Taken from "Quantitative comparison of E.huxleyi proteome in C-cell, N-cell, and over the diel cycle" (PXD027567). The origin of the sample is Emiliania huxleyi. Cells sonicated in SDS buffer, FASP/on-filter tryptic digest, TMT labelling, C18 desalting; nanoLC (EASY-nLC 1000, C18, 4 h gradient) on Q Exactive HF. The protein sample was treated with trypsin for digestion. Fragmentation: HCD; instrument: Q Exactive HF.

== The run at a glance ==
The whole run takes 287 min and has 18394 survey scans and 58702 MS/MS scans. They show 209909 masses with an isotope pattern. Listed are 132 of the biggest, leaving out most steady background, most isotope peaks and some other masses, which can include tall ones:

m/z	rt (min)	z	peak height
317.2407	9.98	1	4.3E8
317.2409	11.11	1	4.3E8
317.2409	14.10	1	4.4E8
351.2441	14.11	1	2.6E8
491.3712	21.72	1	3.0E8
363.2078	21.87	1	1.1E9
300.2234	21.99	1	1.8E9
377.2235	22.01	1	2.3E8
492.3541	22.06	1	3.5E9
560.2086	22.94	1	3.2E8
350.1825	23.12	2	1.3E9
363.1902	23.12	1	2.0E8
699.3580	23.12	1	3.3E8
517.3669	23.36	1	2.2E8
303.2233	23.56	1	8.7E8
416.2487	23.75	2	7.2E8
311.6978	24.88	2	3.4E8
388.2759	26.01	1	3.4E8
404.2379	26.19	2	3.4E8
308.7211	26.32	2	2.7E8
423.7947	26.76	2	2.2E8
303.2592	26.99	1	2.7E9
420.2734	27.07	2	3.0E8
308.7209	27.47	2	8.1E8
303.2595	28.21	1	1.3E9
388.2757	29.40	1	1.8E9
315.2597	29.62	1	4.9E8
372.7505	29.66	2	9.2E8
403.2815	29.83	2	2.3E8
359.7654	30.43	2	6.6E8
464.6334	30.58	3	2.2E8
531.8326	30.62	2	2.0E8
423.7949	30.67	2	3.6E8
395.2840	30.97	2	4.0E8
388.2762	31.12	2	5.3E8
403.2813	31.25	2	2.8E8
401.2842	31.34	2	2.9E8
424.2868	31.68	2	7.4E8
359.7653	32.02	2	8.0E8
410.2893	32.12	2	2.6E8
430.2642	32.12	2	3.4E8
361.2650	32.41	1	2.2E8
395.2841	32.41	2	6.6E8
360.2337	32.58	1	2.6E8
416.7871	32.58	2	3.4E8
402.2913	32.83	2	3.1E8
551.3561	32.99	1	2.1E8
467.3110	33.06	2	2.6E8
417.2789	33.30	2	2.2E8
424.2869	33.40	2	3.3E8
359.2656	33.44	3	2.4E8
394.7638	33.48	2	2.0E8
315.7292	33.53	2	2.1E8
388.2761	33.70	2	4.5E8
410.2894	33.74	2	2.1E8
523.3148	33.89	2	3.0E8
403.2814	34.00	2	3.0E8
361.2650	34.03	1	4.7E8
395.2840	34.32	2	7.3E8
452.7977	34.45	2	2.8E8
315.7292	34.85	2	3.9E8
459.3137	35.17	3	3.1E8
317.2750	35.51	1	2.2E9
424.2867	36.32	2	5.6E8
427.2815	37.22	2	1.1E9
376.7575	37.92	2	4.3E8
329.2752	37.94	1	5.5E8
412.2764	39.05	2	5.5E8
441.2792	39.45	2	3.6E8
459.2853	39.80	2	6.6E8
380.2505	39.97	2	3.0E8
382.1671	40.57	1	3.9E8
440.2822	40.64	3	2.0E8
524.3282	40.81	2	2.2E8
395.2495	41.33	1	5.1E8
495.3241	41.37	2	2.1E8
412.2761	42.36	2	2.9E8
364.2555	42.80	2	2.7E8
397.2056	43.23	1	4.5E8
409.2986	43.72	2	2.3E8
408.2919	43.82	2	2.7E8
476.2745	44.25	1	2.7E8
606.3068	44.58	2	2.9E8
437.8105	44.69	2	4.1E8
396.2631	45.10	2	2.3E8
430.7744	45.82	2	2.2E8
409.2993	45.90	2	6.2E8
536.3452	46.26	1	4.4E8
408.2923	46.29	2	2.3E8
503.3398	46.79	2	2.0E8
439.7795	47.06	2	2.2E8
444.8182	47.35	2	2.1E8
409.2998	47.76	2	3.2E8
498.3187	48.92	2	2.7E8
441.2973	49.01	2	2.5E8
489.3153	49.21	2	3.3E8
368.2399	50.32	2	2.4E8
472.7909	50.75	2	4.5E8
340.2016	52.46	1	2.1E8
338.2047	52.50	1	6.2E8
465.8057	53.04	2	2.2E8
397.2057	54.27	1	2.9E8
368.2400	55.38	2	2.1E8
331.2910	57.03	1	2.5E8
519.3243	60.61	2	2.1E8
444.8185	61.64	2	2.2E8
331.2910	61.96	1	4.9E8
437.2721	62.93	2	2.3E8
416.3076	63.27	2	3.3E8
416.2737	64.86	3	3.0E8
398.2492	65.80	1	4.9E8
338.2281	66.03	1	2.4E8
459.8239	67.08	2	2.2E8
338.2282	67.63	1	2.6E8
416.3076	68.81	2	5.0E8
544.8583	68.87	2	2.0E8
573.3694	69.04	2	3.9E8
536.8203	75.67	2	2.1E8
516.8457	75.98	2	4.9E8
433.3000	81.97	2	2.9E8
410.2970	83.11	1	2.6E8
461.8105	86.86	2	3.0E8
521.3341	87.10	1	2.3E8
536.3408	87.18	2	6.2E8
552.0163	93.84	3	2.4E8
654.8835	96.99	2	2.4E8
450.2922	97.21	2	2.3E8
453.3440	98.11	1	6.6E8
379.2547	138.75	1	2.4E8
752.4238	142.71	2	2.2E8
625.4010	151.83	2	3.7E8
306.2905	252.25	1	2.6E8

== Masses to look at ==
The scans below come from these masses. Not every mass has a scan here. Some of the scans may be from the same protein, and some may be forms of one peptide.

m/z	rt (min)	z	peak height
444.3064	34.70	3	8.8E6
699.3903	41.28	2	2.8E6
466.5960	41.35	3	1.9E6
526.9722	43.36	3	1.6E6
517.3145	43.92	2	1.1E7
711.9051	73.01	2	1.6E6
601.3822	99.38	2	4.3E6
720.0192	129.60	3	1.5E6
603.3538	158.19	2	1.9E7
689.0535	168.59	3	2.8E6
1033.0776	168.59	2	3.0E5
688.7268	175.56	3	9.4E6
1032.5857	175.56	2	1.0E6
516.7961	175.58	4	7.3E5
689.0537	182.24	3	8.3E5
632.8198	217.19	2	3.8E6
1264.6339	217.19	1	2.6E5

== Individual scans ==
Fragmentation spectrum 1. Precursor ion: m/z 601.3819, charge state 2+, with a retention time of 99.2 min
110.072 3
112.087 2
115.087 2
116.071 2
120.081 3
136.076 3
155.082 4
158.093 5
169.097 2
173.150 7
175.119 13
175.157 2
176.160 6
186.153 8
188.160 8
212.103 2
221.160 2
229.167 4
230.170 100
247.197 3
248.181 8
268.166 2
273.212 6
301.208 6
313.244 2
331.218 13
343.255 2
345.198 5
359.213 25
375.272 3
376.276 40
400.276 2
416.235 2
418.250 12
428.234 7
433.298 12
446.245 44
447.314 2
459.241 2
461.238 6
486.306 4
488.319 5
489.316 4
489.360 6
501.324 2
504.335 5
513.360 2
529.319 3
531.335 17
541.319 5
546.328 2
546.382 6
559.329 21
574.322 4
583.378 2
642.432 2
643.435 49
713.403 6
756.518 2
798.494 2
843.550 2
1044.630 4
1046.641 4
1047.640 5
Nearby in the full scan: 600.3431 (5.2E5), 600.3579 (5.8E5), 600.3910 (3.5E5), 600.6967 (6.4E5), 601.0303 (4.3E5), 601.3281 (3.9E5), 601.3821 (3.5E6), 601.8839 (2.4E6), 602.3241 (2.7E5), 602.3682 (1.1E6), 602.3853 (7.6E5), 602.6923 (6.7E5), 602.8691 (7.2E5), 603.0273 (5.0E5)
Interpreted peaks: y_1 +K[TMT6plex] = 376.276, y_2 +I = 489.360, y_3 +G = 546.382, y_4 +P = 643.435, y_5 +L = 756.518, y_6 +S = 843.550, b_1 +[TMT6plex]-E = 359.213, b_2 +S = 446.245, b_3 +L = 559.329, b_5 +PG = 713.403, b_2-H2O = 428.234, b_3-H2O = 541.319, a_1 = 331.218, a_2 = 418.250, a_3 = 531.335, internal-PG = 155.082, internal-LPG = 268.166, whole tag = 230.170
Best candidate: [TMT6plex]-ESLPGIK[TMT6plex]
Assignment confidence: 99%
Next best: none close
From: Uncharacterized protein (EMIHUDRAFT_441122, R1DIG3)

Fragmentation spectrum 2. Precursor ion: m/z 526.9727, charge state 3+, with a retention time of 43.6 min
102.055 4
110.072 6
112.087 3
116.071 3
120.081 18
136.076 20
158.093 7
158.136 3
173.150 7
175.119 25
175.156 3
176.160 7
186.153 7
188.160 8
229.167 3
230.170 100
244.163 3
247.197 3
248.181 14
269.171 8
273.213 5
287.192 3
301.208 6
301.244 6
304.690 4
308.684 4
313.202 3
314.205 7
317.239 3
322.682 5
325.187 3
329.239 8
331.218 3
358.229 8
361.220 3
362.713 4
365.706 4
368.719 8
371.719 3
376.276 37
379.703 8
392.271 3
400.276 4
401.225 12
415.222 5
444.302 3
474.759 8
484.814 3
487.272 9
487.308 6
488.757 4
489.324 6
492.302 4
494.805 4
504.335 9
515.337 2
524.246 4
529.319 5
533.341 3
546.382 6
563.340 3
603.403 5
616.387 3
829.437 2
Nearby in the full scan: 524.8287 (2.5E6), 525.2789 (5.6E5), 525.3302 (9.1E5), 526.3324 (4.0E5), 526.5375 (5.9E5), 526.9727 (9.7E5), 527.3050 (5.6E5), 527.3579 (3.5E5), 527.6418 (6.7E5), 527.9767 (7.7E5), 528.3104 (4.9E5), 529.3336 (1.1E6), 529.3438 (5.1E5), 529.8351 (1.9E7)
Interpreted peaks: y_1 +K[TMT6plex] = 376.276, y_2 +Q = 504.335, y_3 +V = 603.403, b_3^2 +[TMT6plex]-REE = 322.682, b_4^2 +N = 379.703, b_5 +A = 829.437, b_5^2 = 415.222, b_6^2 +F = 488.757, y_2-NH3 = 487.308, imm(E) = 102.055, imm(R-NH3) = 112.087, imm(F) = 120.081, whole tag = 230.170
Best candidate: [TMT6plex]-REENAFVQK[TMT6plex]
Assignment confidence: 99%
Next best: none close
From: Uncharacterized protein (EMIHUDRAFT_435860, R1EC27)

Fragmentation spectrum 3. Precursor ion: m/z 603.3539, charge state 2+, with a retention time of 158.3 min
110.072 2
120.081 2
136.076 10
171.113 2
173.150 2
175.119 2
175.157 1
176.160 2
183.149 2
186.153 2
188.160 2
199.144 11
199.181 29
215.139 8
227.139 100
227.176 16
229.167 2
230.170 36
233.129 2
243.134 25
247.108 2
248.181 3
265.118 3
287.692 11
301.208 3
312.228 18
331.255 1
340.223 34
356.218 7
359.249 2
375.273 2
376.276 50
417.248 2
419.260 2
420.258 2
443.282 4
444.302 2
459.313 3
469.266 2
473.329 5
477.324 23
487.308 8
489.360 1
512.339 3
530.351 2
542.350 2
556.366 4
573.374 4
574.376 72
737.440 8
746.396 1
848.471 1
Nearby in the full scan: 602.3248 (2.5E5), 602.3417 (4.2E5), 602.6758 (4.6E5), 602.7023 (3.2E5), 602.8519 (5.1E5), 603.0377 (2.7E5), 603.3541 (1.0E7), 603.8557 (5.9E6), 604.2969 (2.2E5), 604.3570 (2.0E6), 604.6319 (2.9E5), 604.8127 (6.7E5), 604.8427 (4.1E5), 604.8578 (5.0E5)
Interpreted peaks: y_1 +K[TMT6plex] = 376.276, y_2 +T = 477.324, y_3 +P = 574.376, y_4 +Y = 737.440, b_2 +[Acetyl]-AL = 227.139, b_3 +I = 340.223, b_4 +E = 469.266, y_1-NH3 = 359.249, y_2-H2O = 459.313, y_3-H2O = 556.366, y_5-H2O = 848.471, a_2 = 199.144, a_3 = 312.228, internal-LI-CO = 199.181, internal-IE-CO = 215.139, internal-LI = 227.176, internal-IE = 243.134, internal-LIE = 356.218, imm(Y) = 136.076, whole tag = 230.170
Best candidate: [Acetyl]-ALIEYPTK[TMT6plex]
Assignment confidence: 99%
Next best: none close
From: Uncharacterized protein (EMIHUDRAFT_441122, R1DIG3)

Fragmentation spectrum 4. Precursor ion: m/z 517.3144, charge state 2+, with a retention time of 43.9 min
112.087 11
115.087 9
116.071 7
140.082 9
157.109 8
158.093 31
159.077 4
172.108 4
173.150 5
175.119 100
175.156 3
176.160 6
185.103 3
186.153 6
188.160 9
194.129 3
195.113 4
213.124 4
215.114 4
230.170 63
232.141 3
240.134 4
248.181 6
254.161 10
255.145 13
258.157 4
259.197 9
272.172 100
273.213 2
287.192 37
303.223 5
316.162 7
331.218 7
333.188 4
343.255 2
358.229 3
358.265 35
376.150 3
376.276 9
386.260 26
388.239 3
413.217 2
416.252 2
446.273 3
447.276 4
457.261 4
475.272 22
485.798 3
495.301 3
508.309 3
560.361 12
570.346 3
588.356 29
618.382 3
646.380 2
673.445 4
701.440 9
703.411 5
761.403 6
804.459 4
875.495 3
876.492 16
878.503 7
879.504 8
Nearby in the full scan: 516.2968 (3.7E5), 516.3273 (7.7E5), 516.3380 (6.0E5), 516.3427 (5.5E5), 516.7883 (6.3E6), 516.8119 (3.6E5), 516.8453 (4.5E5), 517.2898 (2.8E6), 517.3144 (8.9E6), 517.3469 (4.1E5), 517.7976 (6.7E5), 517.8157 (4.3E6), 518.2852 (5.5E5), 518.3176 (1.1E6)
Interpreted peaks: y_1 +R = 175.119, y_2 +G = 232.141, y_3 +T = 333.188, y_4 +I = 446.273, y_7 +GSL = 703.411, b_1 +[TMT6plex]-T = 331.218, b_2 +G = 388.239, b_3 +S = 475.272, b_4 +L = 588.356, b_5 +I = 701.440, y_1-H2O = 157.109, y_1-NH3 = 158.093, y_2-NH3 = 215.114, y_3-NH3 = 316.162, b_3-H2O = 457.261, b_4-H2O = 570.346, a_1 = 303.223, a_3 = 447.276, a_4 = 560.361, a_5 = 673.445, parent-H2O^2 = 508.309, imm(R-NH3) = 112.087, whole tag = 230.170
Best candidate: [TMT6plex]-TGSLITGR
Assignment confidence: 99%
Next best: none close
From: Redoxin domain-containing protein (EMIHUDRAFT_219912, R1DAD7)

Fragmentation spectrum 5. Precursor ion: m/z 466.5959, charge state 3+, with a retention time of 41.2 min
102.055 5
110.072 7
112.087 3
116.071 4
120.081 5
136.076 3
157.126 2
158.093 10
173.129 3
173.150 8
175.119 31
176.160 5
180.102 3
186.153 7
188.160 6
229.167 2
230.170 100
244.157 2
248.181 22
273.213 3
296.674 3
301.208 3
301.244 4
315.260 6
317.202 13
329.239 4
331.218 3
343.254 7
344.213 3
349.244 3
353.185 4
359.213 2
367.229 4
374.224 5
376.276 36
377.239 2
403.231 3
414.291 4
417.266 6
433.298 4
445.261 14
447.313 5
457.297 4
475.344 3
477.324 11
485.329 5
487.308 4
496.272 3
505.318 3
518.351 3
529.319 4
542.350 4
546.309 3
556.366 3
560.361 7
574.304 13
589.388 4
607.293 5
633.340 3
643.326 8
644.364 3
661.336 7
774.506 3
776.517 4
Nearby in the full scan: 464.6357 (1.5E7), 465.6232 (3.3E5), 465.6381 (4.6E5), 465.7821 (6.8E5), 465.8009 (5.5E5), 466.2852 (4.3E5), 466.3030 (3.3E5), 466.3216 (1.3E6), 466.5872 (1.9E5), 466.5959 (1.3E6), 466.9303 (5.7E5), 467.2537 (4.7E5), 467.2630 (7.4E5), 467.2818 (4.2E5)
Interpreted peaks: y_1 +K[TMT6plex] = 376.276, y_2 +T = 477.324, b_1 +[TMT6plex]-S = 317.202, b_2 +G = 374.224, b_3 +A = 445.261, b_4 +E = 574.304, b_5 +S = 661.336, y_3-CH4SO = 560.361, b_5-H2O = 643.326, a_3 = 417.266, a_4 = 546.309, a_5 = 633.340, imm(E) = 102.055, whole tag = 230.170
Best candidate: [TMT6plex]-SGAESLM[Oxidation]TK[TMT6plex]
Assignment confidence: 95%
Next best: none close
From: Uncharacterized protein (EMIHUDRAFT_435860, R1EC27)

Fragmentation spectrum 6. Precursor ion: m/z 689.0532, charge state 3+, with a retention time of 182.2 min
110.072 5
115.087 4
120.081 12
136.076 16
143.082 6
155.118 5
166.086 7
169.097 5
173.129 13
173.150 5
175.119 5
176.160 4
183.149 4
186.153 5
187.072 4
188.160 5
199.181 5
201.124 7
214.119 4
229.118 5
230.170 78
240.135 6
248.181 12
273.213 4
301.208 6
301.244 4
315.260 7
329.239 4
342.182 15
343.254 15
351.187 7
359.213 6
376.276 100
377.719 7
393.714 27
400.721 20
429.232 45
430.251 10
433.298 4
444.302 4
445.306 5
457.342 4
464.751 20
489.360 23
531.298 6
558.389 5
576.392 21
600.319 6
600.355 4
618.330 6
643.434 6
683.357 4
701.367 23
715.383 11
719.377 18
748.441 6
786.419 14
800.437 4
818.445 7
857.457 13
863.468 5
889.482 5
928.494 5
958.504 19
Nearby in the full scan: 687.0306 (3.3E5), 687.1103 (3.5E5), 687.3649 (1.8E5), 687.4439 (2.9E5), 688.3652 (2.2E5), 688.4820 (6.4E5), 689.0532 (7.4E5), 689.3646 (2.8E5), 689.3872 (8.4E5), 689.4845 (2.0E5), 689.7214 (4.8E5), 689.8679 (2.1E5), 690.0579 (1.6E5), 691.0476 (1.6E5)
Interpreted peaks: y_1 +K[TMT6plex] = 376.276, y_2 +I = 489.360, y_3 +S = 576.392, y_5 +GD = 748.441, y_6 +N[Deamidated] = 863.468, b_1 +[TMT6plex]-A = 301.208, b_2 +E = 430.251, b_3 +T = 531.298, b_4 +S = 618.330, b_5 +T = 719.377, b_6 +V = 818.445, b_7 +A = 889.482, b_4-H2O = 600.319, b_5-H2O = 701.367, b_6-H2O = 800.437, b_8-H2O = 958.504, a_1 = 273.213, internal-SLIN[Deamidated] = 429.232, whole tag = 230.170
Best candidate: [TMT6plex]-AETSTVASLIN[Deamidated]GDSIK[TMT6plex]
Assignment confidence: 90%
Next best: none close
From: Uncharacterized protein (EMIHUDRAFT_441122, R1DIG3)

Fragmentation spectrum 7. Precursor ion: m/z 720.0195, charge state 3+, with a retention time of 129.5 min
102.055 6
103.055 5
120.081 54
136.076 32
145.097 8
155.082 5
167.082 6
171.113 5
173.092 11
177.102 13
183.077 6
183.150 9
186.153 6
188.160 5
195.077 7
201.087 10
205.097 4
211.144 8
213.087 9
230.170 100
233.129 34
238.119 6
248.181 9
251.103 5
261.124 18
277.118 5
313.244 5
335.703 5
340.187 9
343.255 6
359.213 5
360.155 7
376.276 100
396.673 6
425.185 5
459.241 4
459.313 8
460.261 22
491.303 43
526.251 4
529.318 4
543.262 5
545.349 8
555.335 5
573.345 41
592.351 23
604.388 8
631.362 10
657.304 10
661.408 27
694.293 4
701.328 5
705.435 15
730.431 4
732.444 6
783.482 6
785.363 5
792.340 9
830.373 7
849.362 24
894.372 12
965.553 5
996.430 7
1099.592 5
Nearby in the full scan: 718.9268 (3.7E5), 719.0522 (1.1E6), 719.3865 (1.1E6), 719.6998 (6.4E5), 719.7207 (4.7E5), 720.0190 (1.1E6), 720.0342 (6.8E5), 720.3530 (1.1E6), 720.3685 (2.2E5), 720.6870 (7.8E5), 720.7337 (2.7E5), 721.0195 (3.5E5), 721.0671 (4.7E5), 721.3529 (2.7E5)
Interpreted peaks: y_1 +K[TMT6plex] = 376.276, y_2 +D = 491.303, y_3 +L = 604.388, y_4 +G = 661.408, y_5 +A = 732.444, b_2 +[TMT6plex]-DN = 459.241, b_5 +M[Oxidation]DA = 792.340, b_6 +G = 849.362, b_7 +F = 996.430, b_4-CH4SO = 657.304, b_6-CH4SO = 785.363, imm(E) = 102.055, imm(F) = 120.081, whole tag = 230.170
Best candidate: [TMT6plex]-DNM[Oxidation]DAGFETAEAGLDK[TMT6plex]
Assignment confidence: 99%
Next best: none close
From: Uncharacterized protein (EMIHUDRAFT_435860, R1EC27)
Probable second peptide in the scan: [TMT6plex]-M[Oxidation]DDSAEIGQPYLTDK[TMT6plex] (3+), giving y_3 = 592.351, b_4 = 694.293, y_4 = 705.435, b_6 = 894.372, y_6 = 965.553

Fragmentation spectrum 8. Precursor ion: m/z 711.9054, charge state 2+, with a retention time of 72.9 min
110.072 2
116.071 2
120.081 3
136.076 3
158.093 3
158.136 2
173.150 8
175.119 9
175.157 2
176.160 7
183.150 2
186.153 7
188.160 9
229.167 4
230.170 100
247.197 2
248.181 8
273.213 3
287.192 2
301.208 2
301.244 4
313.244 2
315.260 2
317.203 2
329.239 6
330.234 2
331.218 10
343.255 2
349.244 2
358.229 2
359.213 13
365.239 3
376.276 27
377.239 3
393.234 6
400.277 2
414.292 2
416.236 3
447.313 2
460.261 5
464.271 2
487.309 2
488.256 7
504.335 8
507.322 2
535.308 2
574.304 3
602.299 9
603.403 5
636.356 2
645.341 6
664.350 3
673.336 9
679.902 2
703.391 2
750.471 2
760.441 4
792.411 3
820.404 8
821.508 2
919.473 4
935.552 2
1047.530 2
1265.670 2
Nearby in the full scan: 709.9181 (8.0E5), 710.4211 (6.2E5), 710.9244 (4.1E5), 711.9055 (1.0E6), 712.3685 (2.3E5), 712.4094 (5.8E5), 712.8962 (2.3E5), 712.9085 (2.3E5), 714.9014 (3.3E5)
Against scan 2, the neutral mass is about 156.10 Da lighter. The peaks in common include that scan's y_1, y_2 and y_3. Moved by the same mass: that scan's b_5 to 673.336 (b_4 here).
Interpreted peaks: y_1 +K[TMT6plex] = 376.276, y_2 +Q = 504.335, y_3 +V = 603.403, y_4 +F = 750.471, y_5 +A = 821.508, y_6 +N = 935.552, b_1 +[TMT6plex]-E = 359.213, b_2 +E = 488.256, b_3 +N = 602.299, b_4 +A = 673.336, b_5 +F = 820.404, b_6 +V = 919.473, b_7 +Q = 1047.530, y_2-NH3 = 487.309, a_1 = 331.218, a_2 = 460.261, a_3 = 574.304, a_4 = 645.341, a_5 = 792.411, parent-NH3^2 = 703.391, imm(F) = 120.081, whole tag = 230.170
Best candidate: [TMT6plex]-EENAFVQK[TMT6plex]
Assignment confidence: 99%
Next best: none close
From: Uncharacterized protein (EMIHUDRAFT_435860, R1EC27)

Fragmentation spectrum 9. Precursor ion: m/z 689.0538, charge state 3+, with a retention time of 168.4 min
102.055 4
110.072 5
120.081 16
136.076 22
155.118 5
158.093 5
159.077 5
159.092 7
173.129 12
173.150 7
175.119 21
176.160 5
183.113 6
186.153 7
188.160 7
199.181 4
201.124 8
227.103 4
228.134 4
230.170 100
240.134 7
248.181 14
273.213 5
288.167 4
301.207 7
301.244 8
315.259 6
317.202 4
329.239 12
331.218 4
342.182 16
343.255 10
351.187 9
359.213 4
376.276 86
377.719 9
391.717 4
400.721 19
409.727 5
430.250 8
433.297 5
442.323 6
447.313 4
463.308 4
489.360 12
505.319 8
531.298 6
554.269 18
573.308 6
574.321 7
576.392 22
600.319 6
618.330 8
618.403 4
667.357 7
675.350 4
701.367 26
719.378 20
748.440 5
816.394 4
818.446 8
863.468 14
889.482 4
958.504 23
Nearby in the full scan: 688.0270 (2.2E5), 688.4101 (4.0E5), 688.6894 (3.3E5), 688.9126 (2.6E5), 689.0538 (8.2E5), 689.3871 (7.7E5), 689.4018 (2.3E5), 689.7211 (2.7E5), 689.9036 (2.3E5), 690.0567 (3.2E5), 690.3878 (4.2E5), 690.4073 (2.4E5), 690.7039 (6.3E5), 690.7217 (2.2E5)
The same precursor as scan 6, but 14 min earlier. The peaks in common include that scan's b_5, b_6, b_7, y_1, y_2, y_3, y_5 and y_6.
Interpreted peaks: y_1 +K[TMT6plex] = 376.276, y_2 +I = 489.360, y_3 +S = 576.392, y_5 +GD = 748.440, y_6 +N[Deamidated] = 863.468, b_1 +[TMT6plex]-A = 301.207, b_2 +E = 430.250, b_3 +T = 531.298, b_4 +S = 618.330, b_5 +T = 719.378, b_6 +V = 818.446, b_7 +A = 889.482, b_4-H2O = 600.319, b_5-H2O = 701.367, b_8-H2O = 958.504, a_1 = 273.213, imm(E) = 102.055, whole tag = 230.170
Best candidate: [TMT6plex]-AETSTVASLIN[Deamidated]GDSIK[TMT6plex]
Assignment confidence: 90%
Next best: none close
From: Uncharacterized protein (EMIHUDRAFT_441122, R1DIG3)

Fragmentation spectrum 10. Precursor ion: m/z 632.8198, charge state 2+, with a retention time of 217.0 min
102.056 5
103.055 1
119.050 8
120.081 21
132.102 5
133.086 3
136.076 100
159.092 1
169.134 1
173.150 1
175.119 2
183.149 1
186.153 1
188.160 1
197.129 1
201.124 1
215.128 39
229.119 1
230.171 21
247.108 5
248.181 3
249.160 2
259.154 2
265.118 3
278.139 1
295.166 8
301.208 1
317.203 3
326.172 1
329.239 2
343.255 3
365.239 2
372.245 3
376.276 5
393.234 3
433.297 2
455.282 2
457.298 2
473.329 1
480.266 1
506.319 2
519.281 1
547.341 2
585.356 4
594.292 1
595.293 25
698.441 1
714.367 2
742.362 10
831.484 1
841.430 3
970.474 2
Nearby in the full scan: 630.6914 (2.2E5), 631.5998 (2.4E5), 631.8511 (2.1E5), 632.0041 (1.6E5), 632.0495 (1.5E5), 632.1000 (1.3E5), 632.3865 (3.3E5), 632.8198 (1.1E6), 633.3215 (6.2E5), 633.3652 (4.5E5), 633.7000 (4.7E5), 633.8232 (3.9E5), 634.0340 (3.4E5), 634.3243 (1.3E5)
Interpreted peaks: y_1 +L = 132.102, y_2 +Y = 295.166, b_1 +[TMT6plex]-Y = 393.234, b_2 +S = 480.266, b_3 +D = 595.293, b_4 +F = 742.362, b_5 +V = 841.430, b_6 +E = 970.474, a_1 = 365.239, a_4 = 714.367, internal-VE-CO = 201.124, internal-VE = 229.119, imm(E) = 102.056, imm(F) = 120.081, imm(Y) = 136.076, whole tag = 230.171
Best candidate: [TMT6plex]-YSDFVEYL
Assignment confidence: 99%
Next best: none close
From: Uncharacterized protein (EMIHUDRAFT_441122, R1DIG3)

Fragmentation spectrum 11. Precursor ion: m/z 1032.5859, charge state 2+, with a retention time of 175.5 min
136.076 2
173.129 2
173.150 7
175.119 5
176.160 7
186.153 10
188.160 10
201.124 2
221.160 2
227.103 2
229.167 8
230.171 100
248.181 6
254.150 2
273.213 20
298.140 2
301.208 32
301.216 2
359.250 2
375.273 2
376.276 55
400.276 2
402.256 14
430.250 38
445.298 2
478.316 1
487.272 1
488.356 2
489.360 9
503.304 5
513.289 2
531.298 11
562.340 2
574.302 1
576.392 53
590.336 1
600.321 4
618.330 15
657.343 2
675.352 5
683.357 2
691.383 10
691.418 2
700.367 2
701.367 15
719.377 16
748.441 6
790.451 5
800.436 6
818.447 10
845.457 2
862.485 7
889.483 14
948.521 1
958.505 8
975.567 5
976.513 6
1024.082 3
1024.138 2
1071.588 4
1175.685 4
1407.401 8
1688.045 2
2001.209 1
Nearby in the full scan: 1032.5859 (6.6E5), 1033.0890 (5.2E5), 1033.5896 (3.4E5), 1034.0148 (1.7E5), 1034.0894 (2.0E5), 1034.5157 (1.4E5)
Compared with scan 6, this peptide measures about 0.98 Da lighter. Shared peaks include scan 6's b_4, b_5, b_6, b_7, y_1, y_2, y_3 and y_5. Moved by the same mass: scan 6's y_6 to 862.485.
Interpreted peaks: y_1 +K[TMT6plex] = 376.276, y_2 +I = 489.360, y_3 +S = 576.392, y_4 +D = 691.418, y_5 +G = 748.441, y_6 +N = 862.485, y_7 +I = 975.567, y_9 +SL = 1175.685, b_1 +[TMT6plex]-A = 301.208, b_2 +E = 430.250, b_3 +T = 531.298, b_4 +S = 618.330, b_5 +T = 719.377, b_6 +V = 818.447, b_7 +A = 889.483, b_8 +S = 976.513, y_1-NH3 = 359.250, y_6-NH3 = 845.457, b_3-H2O = 513.289, b_4-H2O = 600.321, b_5-H2O = 701.367, b_6-H2O = 800.436, b_8-H2O = 958.505, b_9-H2O = 1071.588, a_1 = 273.213, a_2 = 402.256, a_3 = 503.304, a_4 = 590.336, a_5 = 691.383, a_6 = 790.451, a_8 = 948.521, internal-TV-CO = 173.129, internal-TV = 201.124, whole tag = 230.171
Best candidate: [TMT6plex]-AETSTVASLINGDSIK[TMT6plex]
Assignment confidence: 99%
Next best: none close
From: Uncharacterized protein (EMIHUDRAFT_441122, R1DIG3)

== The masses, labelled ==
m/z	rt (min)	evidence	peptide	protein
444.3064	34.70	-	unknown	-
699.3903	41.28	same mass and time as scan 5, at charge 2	[TMT6plex]-SGAESLM[Oxidation]TK[TMT6plex]	Uncharacterized protein (R1EC27)
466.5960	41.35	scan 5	[TMT6plex]-SGAESLM[Oxidation]TK[TMT6plex]	Uncharacterized protein (R1EC27)
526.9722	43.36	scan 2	[TMT6plex]-REENAFVQK[TMT6plex]	Uncharacterized protein (R1EC27)
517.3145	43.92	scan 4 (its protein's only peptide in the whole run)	[TMT6plex]-TGSLITGR	Redoxin domain-containing protein (R1DAD7) (rests on one peptide)
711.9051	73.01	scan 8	[TMT6plex]-EENAFVQK[TMT6plex]	Uncharacterized protein (R1EC27)
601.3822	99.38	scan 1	[TMT6plex]-ESLPGIK[TMT6plex]	Uncharacterized protein (R1DIG3)
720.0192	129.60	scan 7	[TMT6plex]-DNM[Oxidation]DAGFETAEAGLDK[TMT6plex]	Uncharacterized protein (R1EC27)
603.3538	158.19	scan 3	[Acetyl]-ALIEYPTK[TMT6plex]	Uncharacterized protein (R1DIG3)
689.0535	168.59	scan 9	[TMT6plex]-AETSTVASLIN[Deamidated]GDSIK[TMT6plex]	Uncharacterized protein (R1DIG3)
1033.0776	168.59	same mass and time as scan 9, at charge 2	[TMT6plex]-AETSTVASLIN[Deamidated]GDSIK[TMT6plex]	Uncharacterized protein (R1DIG3)
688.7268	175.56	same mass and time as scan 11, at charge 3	[TMT6plex]-AETSTVASLINGDSIK[TMT6plex]	Uncharacterized protein (R1DIG3)
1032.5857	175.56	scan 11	[TMT6plex]-AETSTVASLINGDSIK[TMT6plex]	Uncharacterized protein (R1DIG3)
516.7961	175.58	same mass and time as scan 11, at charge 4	[TMT6plex]-AETSTVASLINGDSIK[TMT6plex]	Uncharacterized protein (R1DIG3)
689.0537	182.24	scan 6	[TMT6plex]-AETSTVASLIN[Deamidated]GDSIK[TMT6plex]	Uncharacterized protein (R1DIG3)
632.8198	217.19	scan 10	[TMT6plex]-YSDFVEYL	Uncharacterized protein (R1DIG3)
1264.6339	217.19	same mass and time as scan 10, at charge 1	[TMT6plex]-YSDFVEYL	Uncharacterized protein (R1DIG3)

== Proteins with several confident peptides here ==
- Scans 1, 3, 6, 9, 10 and 11: 4 peptides of Uncharacterized protein (EMIHUDRAFT_441122, R1DIG3). These scans cover residues 2-9, 17-32 and 100-114 of its 117 residues.
- Scans 2, 5, 7 and 8: 4 peptides of Uncharacterized protein (EMIHUDRAFT_435860, R1EC27). These scans cover residues 6-30 and 109-117 of its 120 residues.